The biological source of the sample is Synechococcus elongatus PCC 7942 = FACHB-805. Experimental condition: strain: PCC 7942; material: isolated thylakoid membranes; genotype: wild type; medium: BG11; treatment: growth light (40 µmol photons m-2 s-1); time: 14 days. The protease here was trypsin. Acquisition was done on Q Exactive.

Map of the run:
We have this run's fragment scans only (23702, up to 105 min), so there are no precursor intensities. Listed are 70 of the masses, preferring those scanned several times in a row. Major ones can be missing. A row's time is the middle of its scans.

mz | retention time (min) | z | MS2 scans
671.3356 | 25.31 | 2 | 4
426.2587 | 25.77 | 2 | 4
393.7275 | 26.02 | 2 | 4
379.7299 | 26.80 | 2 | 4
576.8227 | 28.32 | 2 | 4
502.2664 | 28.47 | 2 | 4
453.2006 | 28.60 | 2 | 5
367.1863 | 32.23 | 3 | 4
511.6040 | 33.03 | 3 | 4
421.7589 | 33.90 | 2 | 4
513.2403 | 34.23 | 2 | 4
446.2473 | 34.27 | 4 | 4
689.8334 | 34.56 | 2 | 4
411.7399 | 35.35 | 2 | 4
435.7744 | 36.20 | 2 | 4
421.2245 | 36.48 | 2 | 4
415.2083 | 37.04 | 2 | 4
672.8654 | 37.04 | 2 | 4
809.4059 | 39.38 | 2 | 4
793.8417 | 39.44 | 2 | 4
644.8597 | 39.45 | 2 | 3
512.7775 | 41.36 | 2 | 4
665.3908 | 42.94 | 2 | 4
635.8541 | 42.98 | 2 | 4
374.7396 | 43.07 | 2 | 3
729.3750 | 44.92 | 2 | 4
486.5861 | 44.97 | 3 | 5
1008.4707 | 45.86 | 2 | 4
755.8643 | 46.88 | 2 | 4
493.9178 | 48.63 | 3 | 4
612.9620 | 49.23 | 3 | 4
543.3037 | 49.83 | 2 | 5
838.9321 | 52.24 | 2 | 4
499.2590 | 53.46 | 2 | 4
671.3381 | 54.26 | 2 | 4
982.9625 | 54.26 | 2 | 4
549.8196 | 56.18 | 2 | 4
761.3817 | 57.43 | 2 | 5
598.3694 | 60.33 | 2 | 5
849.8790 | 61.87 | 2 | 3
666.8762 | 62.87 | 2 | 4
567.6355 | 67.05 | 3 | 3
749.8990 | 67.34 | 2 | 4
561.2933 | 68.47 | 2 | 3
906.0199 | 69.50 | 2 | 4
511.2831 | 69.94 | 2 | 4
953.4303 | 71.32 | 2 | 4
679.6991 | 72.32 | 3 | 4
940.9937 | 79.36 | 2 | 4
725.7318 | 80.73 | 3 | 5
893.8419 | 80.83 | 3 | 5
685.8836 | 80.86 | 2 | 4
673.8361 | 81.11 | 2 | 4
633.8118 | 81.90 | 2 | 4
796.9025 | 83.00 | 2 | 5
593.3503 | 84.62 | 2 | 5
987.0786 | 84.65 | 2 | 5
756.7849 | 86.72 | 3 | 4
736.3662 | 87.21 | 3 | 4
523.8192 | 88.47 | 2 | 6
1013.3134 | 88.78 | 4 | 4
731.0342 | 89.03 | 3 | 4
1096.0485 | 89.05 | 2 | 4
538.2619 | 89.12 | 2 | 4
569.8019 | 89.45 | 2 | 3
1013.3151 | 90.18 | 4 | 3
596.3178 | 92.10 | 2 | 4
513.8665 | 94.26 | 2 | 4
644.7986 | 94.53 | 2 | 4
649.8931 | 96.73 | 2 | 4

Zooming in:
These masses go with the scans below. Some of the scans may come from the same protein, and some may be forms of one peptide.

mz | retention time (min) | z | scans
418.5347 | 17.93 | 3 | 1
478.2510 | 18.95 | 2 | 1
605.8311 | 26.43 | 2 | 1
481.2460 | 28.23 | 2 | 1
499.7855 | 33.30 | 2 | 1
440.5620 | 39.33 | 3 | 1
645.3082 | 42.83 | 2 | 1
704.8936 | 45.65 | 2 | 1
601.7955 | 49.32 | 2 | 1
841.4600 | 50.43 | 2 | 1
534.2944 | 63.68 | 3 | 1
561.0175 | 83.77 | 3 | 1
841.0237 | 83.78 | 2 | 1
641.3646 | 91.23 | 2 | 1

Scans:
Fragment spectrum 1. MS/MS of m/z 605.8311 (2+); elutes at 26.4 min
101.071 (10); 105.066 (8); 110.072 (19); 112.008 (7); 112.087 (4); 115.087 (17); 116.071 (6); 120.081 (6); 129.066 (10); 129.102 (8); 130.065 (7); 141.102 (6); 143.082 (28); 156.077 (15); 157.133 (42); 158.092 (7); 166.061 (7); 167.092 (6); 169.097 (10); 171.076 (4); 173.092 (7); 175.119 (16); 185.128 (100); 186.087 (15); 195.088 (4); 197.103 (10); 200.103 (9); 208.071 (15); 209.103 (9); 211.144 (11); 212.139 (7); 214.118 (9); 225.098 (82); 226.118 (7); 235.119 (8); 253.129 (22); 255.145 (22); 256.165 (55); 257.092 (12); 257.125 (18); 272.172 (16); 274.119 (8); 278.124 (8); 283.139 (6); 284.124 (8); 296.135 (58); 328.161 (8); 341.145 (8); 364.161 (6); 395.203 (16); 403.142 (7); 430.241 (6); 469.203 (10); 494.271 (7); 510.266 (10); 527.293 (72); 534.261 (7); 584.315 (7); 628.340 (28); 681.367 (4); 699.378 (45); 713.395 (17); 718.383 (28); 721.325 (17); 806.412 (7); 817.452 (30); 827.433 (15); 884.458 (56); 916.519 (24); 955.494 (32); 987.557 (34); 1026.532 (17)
Matches:
- LAAAGQATPSAPR - 0.99
Protein: CheA signal transduction histidine kinases, no good domain identification (Synpcc7942_1125, Q31P64)
Identified fragments: y(1) = 175.119 | y(2) = 272.172 | y(4) = 430.241 | y(5) = 527.293 | y(6) = 628.340 | y(7) = 699.378 | y(8) = 827.433 | y(9) = 884.458 | y(10) = 955.494 | y(11) = 1026.532 | b(2) = 185.128 | b(3) = 256.165 | y(1)-NH3 = 158.092 | y(2)-NH3 = 255.145 | y(5)-NH3 = 510.266 | y(7)-H2O = 681.367 | b(6)-H2O = 494.271 | a(2) = 157.133 | int(AA-CO) = 115.087 | int(AG) = 129.066 | int(AP-CO) = 141.102 | int(AA) = 143.082 | int(AP) = 169.097 | int(AT) = 173.092 | int(GQ) = 186.087 | int(QA) = 200.103 | int(AAA) = 214.118 | int(AGQ) = 257.125 | int(AAGQ) = 328.161 | imm Q = 101.071 | imm R-NH3 = 112.087

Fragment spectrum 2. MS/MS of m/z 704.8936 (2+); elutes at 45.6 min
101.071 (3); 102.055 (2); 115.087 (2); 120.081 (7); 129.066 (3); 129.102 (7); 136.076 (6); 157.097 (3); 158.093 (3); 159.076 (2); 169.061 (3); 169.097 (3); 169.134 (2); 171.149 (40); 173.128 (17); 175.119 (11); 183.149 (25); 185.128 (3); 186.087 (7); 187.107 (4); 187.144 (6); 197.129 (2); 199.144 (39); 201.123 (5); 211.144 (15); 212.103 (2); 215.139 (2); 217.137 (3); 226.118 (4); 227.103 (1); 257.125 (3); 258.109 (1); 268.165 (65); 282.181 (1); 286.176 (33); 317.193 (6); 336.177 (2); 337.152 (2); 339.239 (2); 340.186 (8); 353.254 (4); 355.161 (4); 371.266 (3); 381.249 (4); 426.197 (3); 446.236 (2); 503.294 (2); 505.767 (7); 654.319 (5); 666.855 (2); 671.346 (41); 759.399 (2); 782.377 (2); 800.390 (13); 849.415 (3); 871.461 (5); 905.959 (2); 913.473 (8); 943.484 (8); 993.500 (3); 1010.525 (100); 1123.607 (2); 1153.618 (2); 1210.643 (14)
Matches:
- VVSIPIEPQEAAR - 0.99
Protein: CheA signal transduction histidine kinases, no good domain identification (Synpcc7942_1125, Q31P64)
Identified fragments: y(1) = 175.119 | y(3) = 317.193 | y(4) = 446.236 | y(6) = 671.346 | y(6)^2+ = 336.177 | y(7) = 800.390 | y(8) = 913.473 | y(9) = 1010.525 | y(9)^2+ = 505.767 | y(10) = 1123.607 | y(11) = 1210.643 | b(2) = 199.144 | b(3) = 286.176 | y(1)-NH3 = 158.093 | y(6)-NH3 = 654.319 | y(7)-H2O = 782.377 | y(9)-NH3 = 993.500 | b(3)-H2O = 268.165 | b(4)-H2O = 381.249 | a(2) = 171.149 | int(VS-H2O) = 169.097 | int(SI-CO) = 173.128 | int(IP-CO) = 183.149 | int(VS) = 187.107 | int(SI) = 201.123 | int(IP) = 211.144 | int(PQ) = 226.118 | int(EP) = 227.103 | int(QE) = 258.109 | int(EPQ-H2O) = 337.152 | int(PIE) = 340.186 | int(EPQ) = 355.161 | int(PQEA) = 426.197 | imm Q = 101.071 | imm E = 102.055

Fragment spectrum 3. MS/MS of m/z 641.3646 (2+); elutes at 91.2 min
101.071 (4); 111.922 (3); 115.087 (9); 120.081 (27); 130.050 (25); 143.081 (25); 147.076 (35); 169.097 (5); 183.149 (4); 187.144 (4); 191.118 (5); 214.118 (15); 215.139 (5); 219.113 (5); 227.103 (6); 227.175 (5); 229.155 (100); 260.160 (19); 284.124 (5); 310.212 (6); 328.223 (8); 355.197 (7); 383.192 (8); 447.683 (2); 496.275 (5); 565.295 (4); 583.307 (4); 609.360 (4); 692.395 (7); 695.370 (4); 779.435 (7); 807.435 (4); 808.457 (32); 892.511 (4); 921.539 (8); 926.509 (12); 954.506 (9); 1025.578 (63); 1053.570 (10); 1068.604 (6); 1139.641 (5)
Matches: no peptide assigned

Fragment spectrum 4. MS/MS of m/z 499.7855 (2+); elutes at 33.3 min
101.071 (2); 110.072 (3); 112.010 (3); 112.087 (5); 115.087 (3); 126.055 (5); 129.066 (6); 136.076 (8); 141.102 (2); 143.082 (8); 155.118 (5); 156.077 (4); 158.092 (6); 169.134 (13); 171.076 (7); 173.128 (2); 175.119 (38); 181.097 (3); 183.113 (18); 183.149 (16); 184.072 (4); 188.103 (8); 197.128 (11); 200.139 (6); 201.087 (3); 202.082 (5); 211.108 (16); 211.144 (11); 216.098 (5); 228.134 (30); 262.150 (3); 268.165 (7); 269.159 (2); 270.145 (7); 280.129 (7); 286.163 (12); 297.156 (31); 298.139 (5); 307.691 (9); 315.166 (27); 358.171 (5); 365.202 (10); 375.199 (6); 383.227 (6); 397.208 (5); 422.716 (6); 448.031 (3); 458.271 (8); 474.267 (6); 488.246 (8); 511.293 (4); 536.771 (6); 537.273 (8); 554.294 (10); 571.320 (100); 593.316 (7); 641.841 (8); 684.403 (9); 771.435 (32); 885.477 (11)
Matches:
- LNSLPVAER - 0.99
Protein: non-specific serine/threonine protein kinase (Synpcc7942_1121, Q31P68)
Identified fragments: y(1) = 175.119 | y(3) = 375.199 | y(4) = 474.267 | y(5) = 571.320 | y(5)^2+ = 286.163 | y(6) = 684.403 | y(7) = 771.435 | y(8) = 885.477 | b(2) = 228.134 | b(3) = 315.166 | y(1)-NH3 = 158.092 | y(3)-NH3 = 358.171 | y(5)-NH3 = 554.294 | b(2)-NH3 = 211.108 | b(3)-H2O = 297.156 | b(3)-NH3 = 298.139 | a(2) = 200.139 | int(PV-CO) = 169.134 | int(LP-CO) = 183.149 | int(NS-H2O) = 184.072 | int(PV) = 197.128 | int(AE) = 201.087 | int(NS) = 202.082 | int(LP) = 211.144 | int(PVA) = 268.165 | int(PVAE) = 397.208 | imm R-NH3 = 112.087

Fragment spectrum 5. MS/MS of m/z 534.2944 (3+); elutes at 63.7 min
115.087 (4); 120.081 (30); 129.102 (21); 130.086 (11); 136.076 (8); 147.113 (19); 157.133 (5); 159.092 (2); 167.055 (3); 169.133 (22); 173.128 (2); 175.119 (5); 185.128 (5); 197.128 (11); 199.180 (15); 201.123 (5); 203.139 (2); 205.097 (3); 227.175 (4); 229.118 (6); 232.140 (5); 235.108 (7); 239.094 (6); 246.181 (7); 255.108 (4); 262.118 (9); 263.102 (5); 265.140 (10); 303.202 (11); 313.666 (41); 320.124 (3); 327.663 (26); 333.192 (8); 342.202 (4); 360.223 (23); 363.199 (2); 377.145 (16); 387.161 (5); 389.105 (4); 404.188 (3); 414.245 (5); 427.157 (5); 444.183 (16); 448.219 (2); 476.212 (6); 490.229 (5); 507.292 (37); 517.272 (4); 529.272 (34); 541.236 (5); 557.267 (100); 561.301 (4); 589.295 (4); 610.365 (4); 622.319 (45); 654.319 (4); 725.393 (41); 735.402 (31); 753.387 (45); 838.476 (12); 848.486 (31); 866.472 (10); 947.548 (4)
Matches:
- DRDGLPVLIDFGGVK - 0.99
Protein: non-specific serine/threonine protein kinase (Synpcc7942_1121, Q31P68)
Identified fragments: y(1) = 147.113 | y(2) = 246.181 | y(3) = 303.202 | y(4) = 360.223 | y(5) = 507.292 | y(6) = 622.319 | y(7) = 735.402 | y(8) = 848.486 | y(9) = 947.548 | b(3) = 387.161 | b(4) = 444.183 | b(5) = 557.267 | b(6) = 654.319 | b(6)^2+ = 327.663 | b(7) = 753.387 | b(8) = 866.472 | y(1)-H2O = 129.102 | y(1)-NH3 = 130.086 | b(2)-NH3 = 255.108 | b(4)-NH3 = 427.157 | a(5) = 529.272 | a(7) = 725.393 | a(8) = 838.476 | int(PV-CO) = 169.133 | int(PV) = 197.128 | int(LI-CO) = 199.180 | int(ID-CO) = 201.123 | int(FG) = 205.097 | int(LI) = 227.175 | int(ID) = 229.118 | int(DF-CO) = 235.108 | int(FGG) = 262.118 | int(DF) = 263.102 | int(DFG) = 320.124 | int(LID) = 342.202 | int(DFGG) = 377.145 | imm F = 120.081

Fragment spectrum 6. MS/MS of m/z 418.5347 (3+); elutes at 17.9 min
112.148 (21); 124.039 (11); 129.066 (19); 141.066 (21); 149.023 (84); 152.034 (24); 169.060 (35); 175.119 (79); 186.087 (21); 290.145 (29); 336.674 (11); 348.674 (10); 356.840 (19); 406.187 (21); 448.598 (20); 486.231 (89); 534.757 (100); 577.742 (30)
Matches:
- GQPPSDRPEDR - 0.95
Protein: non-specific serine/threonine protein kinase (Synpcc7942_1121, Q31P68)
Identified fragments: y(1) = 175.119 | y(2) = 290.145 | y(5)^2+ = 336.674 | y(8)^2+ = 486.231 | y(9)^2+ = 534.757 | y(9)^3+ = 356.840 | b(2) = 186.087 | b(2)-NH3 = 169.060

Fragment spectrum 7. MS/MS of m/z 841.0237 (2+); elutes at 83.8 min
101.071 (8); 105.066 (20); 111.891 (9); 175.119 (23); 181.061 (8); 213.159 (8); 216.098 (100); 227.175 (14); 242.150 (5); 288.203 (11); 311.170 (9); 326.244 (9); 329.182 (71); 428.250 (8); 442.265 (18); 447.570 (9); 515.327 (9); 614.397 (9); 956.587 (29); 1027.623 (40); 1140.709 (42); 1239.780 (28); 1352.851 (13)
Matches:
- SQLLVLATQLVQVLR - 0.99
Protein: CheA signal transduction histidine kinases, no good domain identification (Synpcc7942_1125, Q31P64)
Identified fragments: y(1) = 175.119 | y(2) = 288.203 | y(4) = 515.327 | y(5) = 614.397 | y(8) = 956.587 | y(9) = 1027.623 | y(10) = 1140.709 | y(11) = 1239.780 | y(12) = 1352.851 | b(2) = 216.098 | b(3) = 329.182 | b(4) = 442.265 | b(3)-H2O = 311.170 | int(LV) = 213.159 | int(LL) = 227.175 | int(QL) = 242.150 | int(LLV) = 326.244 | imm Q = 101.071

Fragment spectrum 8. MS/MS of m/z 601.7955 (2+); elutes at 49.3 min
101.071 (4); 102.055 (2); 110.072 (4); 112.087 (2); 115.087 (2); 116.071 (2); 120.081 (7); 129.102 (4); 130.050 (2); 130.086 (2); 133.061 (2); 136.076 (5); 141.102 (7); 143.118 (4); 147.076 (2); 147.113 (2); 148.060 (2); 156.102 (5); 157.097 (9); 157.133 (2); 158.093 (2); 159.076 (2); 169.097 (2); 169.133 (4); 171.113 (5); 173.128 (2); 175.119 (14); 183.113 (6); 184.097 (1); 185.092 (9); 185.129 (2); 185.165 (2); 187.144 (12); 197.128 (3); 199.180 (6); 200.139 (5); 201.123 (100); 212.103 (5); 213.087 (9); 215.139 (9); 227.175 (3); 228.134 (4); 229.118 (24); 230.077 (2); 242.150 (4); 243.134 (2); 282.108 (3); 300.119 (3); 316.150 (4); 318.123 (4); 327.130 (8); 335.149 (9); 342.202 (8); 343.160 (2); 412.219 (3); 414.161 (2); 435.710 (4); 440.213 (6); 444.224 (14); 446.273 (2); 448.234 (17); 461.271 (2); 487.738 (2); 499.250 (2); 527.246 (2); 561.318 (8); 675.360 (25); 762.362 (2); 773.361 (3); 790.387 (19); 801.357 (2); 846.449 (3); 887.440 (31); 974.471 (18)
Matches:
- DISPDNLIC[+57.0215]R - 0.99
Protein: non-specific serine/threonine protein kinase (Synpcc7942_1121, Q31P68)
Identified fragments: y(1) = 175.119 | y(2) = 335.149 | y(3) = 448.234 | y(4) = 561.318 | y(5) = 675.360 | y(6) = 790.387 | y(7) = 887.440 | y(7)^2+ = 444.224 | y(8) = 974.471 | y(8)^2+ = 487.738 | b(2) = 229.118 | b(3) = 316.150 | y(1)-NH3 = 158.093 | y(2)-NH3 = 318.123 | y(6)-NH3 = 773.361 | y(7)-NH3^2+ = 435.710 | a(2) = 201.123 | int(SP-CO) = 157.097 | int(SP) = 185.092 | int(LI-CO) = 199.180 | int(NL-CO) = 200.139 | int(PD) = 213.087 | int(LI) = 227.175 | int(NL) = 228.134 | int(DN) = 230.077 | int(SPD-H2O) = 282.108 | int(SPD) = 300.119 | int(PDN) = 327.130 | int(DNL) = 343.160 | int(SPDN) = 414.161 | int(PDNL) = 440.213 | imm R-NH3 = 112.087

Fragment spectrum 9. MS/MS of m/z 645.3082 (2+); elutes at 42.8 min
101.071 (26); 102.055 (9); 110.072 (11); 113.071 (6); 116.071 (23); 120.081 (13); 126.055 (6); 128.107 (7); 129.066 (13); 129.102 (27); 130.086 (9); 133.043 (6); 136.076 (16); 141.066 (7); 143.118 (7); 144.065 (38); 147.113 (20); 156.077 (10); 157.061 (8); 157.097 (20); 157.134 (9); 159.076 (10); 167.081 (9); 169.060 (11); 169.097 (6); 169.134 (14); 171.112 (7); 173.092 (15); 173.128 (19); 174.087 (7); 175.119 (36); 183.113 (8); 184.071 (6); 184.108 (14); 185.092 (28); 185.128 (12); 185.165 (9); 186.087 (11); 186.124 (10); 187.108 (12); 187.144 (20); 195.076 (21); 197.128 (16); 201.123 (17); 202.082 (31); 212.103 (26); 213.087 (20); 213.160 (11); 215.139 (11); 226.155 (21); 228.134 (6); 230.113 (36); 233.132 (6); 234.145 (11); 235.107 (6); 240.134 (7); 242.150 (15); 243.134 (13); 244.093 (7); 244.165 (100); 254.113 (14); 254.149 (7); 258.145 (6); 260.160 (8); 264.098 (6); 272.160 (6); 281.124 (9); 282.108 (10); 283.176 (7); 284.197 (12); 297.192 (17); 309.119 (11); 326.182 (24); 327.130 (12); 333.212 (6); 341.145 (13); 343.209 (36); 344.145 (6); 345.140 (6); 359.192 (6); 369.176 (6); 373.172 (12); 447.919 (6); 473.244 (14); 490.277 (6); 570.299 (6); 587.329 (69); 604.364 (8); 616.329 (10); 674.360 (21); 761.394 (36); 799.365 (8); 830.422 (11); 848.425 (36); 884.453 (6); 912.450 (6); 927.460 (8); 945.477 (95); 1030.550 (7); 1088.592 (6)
Matches:
- [+42.0106]-TSNPSSSPFPAR - 0.99
Protein: non-specific serine/threonine protein kinase (Synpcc7942_1121, Q31P68)
Identified fragments: y(1) = 175.119 | y(3) = 343.209 | y(4) = 490.277 | y(5) = 587.329 | y(6) = 674.360 | y(7) = 761.394 | y(8) = 848.425 | y(9) = 945.477 | y(9)^2+ = 473.244 | b(1) = 144.065 | b(3) = 345.140 | y(3)-NH3 = 326.182 | y(5)-NH3 = 570.299 | y(8)-H2O = 830.422 | y(9)-H2O = 927.460 | b(2)-H2O = 213.087 | b(3)-H2O = 327.130 | a(1) = 116.071 | imm F = 120.081

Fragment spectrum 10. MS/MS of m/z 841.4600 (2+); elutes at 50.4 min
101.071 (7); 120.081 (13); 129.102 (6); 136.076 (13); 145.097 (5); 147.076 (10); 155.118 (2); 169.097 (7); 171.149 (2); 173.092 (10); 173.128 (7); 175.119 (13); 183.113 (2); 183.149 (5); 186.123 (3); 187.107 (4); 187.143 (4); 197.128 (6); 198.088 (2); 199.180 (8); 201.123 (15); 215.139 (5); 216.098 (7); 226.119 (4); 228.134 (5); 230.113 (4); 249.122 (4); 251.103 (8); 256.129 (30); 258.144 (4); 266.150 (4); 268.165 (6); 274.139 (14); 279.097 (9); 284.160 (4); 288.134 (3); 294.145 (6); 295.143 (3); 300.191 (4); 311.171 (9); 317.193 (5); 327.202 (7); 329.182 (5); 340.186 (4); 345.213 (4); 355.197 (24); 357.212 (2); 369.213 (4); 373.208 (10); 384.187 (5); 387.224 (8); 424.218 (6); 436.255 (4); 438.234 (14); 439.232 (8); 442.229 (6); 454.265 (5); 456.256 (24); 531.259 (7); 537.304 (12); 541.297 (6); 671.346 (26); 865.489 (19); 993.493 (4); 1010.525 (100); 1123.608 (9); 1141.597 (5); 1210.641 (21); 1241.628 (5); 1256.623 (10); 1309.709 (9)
Relative to scan 2, the neutral mass is about 273.13 Da heavier. The peaks in common include that scan's y(1), y(3), y(6), y(9), y(10) and y(11).
Matches:
- TATVVSIPIEPQEAAR - 0.99
Protein: CheA signal transduction histidine kinases, no good domain identification (Synpcc7942_1125, Q31P64)
Identified fragments: y(1) = 175.119 | y(3) = 317.193 | y(6) = 671.346 | y(9) = 1010.525 | y(10) = 1123.608 | y(11) = 1210.641 | y(12) = 1309.709 | b(2) = 173.092 | b(3) = 274.139 | b(4) = 373.208 | y(9)-NH3 = 993.493 | b(3)-H2O = 256.129 | b(4)-H2O = 355.197 | b(5)-H2O = 454.265 | b(6)-H2O = 541.297 | a(2) = 145.097 | a(4) = 345.213 | int(VS-H2O) = 169.097 | int(TV-CO) = 173.128 | int(TV-H2O) = 183.113 | int(VS) = 187.107 | int(TV) = 201.123 | int(PQ) = 226.119 | int(TVV) = 300.191 | int(PIE) = 340.186 | int(TVVS) = 387.224 | imm Q = 101.071

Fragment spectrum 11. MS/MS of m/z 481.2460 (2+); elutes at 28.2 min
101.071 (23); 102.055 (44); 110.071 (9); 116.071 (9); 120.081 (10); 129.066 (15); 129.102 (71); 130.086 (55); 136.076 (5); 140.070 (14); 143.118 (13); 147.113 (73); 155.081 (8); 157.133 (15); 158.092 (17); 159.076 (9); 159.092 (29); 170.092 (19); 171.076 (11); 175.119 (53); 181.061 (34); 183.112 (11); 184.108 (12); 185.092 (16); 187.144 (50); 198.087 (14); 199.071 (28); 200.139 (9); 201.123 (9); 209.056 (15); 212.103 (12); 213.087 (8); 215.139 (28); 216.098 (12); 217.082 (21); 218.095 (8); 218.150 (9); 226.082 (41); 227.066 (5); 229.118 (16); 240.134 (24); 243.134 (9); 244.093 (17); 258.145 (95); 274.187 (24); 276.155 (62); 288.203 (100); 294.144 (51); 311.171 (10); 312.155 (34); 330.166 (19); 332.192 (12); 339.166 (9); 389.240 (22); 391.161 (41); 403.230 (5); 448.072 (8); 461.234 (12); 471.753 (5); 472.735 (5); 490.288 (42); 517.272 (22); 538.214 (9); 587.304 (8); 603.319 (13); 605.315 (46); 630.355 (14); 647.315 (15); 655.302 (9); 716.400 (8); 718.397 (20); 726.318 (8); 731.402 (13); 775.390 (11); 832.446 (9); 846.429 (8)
Matches:
- ENLDTIEK - 0.99
Protein: CheA signal transduction histidine kinases, no good domain identification (Synpcc7942_1125, Q31P64)
Identified fragments: y(1) = 147.113 | y(2) = 276.155 | y(3) = 389.240 | y(4) = 490.288 | y(5) = 605.315 | y(6) = 718.397 | y(7) = 832.446 | b(2) = 244.093 | y(1)-H2O = 129.102 | y(1)-NH3 = 130.086 | y(2)-H2O = 258.145 | y(5)-H2O = 587.304 | b(2)-H2O = 226.082 | b(2)-NH3 = 227.066 | b(3)-H2O = 339.166 | a(1) = 102.055 | a(2) = 216.098 | precursor-NH3^2+ = 472.735 | int(LDT-H2O) = 312.155 | int(LDT) = 330.166

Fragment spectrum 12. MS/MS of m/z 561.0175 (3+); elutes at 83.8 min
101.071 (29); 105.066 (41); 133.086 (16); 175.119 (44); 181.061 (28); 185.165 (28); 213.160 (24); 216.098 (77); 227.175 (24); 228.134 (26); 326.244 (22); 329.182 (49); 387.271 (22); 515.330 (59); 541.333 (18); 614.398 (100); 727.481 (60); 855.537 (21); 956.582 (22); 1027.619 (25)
Same neutral mass as scan 7, in a different charge state and at about the same time. Shared peaks include that scan's b(2), b(3), y(1), y(4), y(5), y(8) and y(9).
Matches:
- SQLLVLATQLVQVLR - 0.99
Protein: CheA signal transduction histidine kinases, no good domain identification (Synpcc7942_1125, Q31P64)
Identified fragments: y(1) = 175.119 | y(3) = 387.271 | y(4) = 515.330 | y(5) = 614.398 | y(6) = 727.481 | y(7) = 855.537 | y(8) = 956.582 | y(9) = 1027.619 | b(2) = 216.098 | b(3) = 329.182 | b(5) = 541.333 | int(LV-CO) = 185.165 | int(LV) = 213.160 | int(LL) = 227.175 | int(VQ) = 228.134 | int(LLV) = 326.244 | imm Q = 101.071

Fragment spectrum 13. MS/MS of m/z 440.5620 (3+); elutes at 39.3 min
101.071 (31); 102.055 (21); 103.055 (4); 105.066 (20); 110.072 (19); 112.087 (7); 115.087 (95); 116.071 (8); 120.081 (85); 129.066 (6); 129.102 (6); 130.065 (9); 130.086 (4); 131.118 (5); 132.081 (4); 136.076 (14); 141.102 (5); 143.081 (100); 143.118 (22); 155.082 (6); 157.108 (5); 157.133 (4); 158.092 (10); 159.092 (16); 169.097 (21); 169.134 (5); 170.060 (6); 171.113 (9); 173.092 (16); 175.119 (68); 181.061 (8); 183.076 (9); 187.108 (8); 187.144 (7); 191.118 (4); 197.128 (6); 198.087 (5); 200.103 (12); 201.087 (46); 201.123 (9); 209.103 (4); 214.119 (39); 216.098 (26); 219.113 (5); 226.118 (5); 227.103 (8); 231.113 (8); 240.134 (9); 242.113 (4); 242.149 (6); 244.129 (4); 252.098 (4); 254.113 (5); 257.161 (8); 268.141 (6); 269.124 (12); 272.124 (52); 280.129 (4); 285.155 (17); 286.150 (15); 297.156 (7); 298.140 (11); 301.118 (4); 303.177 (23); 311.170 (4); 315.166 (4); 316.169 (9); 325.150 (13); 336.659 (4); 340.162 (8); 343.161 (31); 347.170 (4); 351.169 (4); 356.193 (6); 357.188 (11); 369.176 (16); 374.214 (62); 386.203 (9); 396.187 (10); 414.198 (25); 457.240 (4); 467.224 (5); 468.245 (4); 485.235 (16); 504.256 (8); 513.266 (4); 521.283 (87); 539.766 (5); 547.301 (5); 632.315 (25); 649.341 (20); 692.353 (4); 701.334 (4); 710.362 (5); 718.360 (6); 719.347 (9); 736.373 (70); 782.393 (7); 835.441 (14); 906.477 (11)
Matches:
- AAAAEAVSQFAQR - 0.99
Protein: non-specific serine/threonine protein kinase (Synpcc7942_1121, Q31P68)
Identified fragments: y(1) = 175.119 | y(2) = 303.177 | y(3) = 374.214 | y(4) = 521.283 | y(5) = 649.341 | y(6) = 736.373 | y(7) = 835.441 | y(8) = 906.477 | b(2) = 143.081 | b(3) = 214.119 | b(4) = 285.155 | b(5) = 414.198 | b(6) = 485.235 | y(1)-H2O = 157.108 | y(1)-NH3 = 158.092 | y(2)-NH3 = 286.150 | y(3)-NH3 = 357.188 | y(4)-NH3 = 504.256 | y(5)-NH3 = 632.315 | y(6)-H2O = 718.360 | y(6)-NH3 = 719.347 | b(5)-H2O = 396.187 | b(6)-H2O = 467.224 | a(2) = 115.087 | a(4) = 257.161 | a(5) = 386.203 | a(6) = 457.240 | int(AV-CO) = 143.118 | int(VS-H2O) = 169.097 | int(AV) = 171.113 | int(AE-CO) = 173.092 | int(AE-H2O) = 183.076 | int(VS) = 187.108 | int(FA-CO) = 191.118 | int(SQ-H2O) = 198.087 | int(AQ) = 200.103 | int(AE) = 201.087 | int(SQ) = 216.098 | int(FA) = 219.113 | int(AAE-H2O) = 254.113 | int(AAE) = 272.124 | int(VSQ-H2O) = 297.156 | int(VSQ) = 315.166 | int(AAAE) = 343.161 | int(QFA) = 347.170 | imm Q = 101.071 | imm E = 102.055 | imm R-NH3 = 112.087 | imm F = 120.081

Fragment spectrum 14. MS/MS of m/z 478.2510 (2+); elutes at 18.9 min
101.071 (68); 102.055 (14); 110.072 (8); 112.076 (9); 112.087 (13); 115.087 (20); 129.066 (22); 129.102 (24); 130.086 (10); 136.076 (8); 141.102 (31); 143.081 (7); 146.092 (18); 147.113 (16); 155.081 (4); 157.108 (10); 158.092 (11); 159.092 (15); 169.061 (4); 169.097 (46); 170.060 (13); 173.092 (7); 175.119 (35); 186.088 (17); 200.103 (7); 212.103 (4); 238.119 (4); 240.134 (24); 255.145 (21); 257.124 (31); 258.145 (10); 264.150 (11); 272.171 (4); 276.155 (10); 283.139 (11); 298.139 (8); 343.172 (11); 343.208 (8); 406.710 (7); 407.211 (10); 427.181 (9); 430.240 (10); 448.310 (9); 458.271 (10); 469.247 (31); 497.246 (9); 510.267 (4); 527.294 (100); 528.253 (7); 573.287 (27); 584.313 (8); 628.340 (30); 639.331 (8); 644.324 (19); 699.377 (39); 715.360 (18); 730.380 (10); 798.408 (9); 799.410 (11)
Against scan 1, the neutral mass is about 255.16 Da lighter. Shared peaks include scan 1's y(1), y(2), y(4), y(5), y(6) and y(7).
Matches:
- AGQATPSAPR - 0.99
Protein: CheA signal transduction histidine kinases, no good domain identification (Synpcc7942_1125, Q31P64)
Identified fragments: y(1) = 175.119 | y(2) = 272.171 | y(3) = 343.208 | y(4) = 430.240 | y(5) = 527.294 | y(5)^2+ = 264.150 | y(6) = 628.340 | y(7) = 699.377 | b(2) = 129.066 | b(3) = 257.124 | y(1)-H2O = 157.108 | y(1)-NH3 = 158.092 | y(2)-NH3 = 255.145 | y(5)-NH3 = 510.267 | a(2) = 101.071 | precursor-H2O^2+ = 469.247 | int(AP-CO) = 141.102 | int(AT-H2O) = 155.081 | int(AP) = 169.097 | int(AT) = 173.092 | int(GQ) = 186.088 | int(QA) = 200.103 | imm R-NH3 = 112.087

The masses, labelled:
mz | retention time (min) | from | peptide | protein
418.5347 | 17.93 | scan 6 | GQPPSDRPEDR | non-specific serine/threonine protein kinase (Q31P68)
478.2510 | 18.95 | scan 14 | AGQATPSAPR | CheA signal transduction histidine kinases, no good domain identification (Q31P64)
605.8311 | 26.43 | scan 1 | LAAAGQATPSAPR | CheA signal transduction histidine kinases, no good domain identification (Q31P64)
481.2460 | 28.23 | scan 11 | ENLDTIEK | CheA signal transduction histidine kinases, no good domain identification (Q31P64)
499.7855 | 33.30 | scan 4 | LNSLPVAER | non-specific serine/threonine protein kinase (Q31P68)
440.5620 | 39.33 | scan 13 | AAAAEAVSQFAQR | non-specific serine/threonine protein kinase (Q31P68)
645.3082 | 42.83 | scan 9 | [+42.0106]-TSNPSSSPFPAR | non-specific serine/threonine protein kinase (Q31P68)
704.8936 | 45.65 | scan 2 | VVSIPIEPQEAAR | CheA signal transduction histidine kinases, no good domain identification (Q31P64)
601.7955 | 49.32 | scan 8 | DISPDNLIC[+57.0215]R | non-specific serine/threonine protein kinase (Q31P68)
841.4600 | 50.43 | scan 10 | TATVVSIPIEPQEAAR | CheA signal transduction histidine kinases, no good domain identification (Q31P64)
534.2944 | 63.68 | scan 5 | DRDGLPVLIDFGGVK | non-specific serine/threonine protein kinase (Q31P68)
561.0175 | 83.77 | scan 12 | SQLLVLATQLVQVLR | CheA signal transduction histidine kinases, no good domain identification (Q31P64)
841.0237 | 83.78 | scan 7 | SQLLVLATQLVQVLR | CheA signal transduction histidine kinases, no good domain identification (Q31P64)
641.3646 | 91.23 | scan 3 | not assigned | -

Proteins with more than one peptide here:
- Scans 1, 2, 7, 10, 11, 12 and 14: 6 peptides of CheA signal transduction histidine kinases, no good domain identification (Synpcc7942_1125, Q31P64). These scans cover residues 18-25, 134-146, 271-286 and 295-309 of its 311 residues.
- Scans 4, 5, 6, 8, 9 and 13: 6 peptides of non-specific serine/threonine protein kinase (Synpcc7942_1121, Q31P68). These scans cover residues 2-13, 163-200, 457-467 and 484-492 of its 719 residues.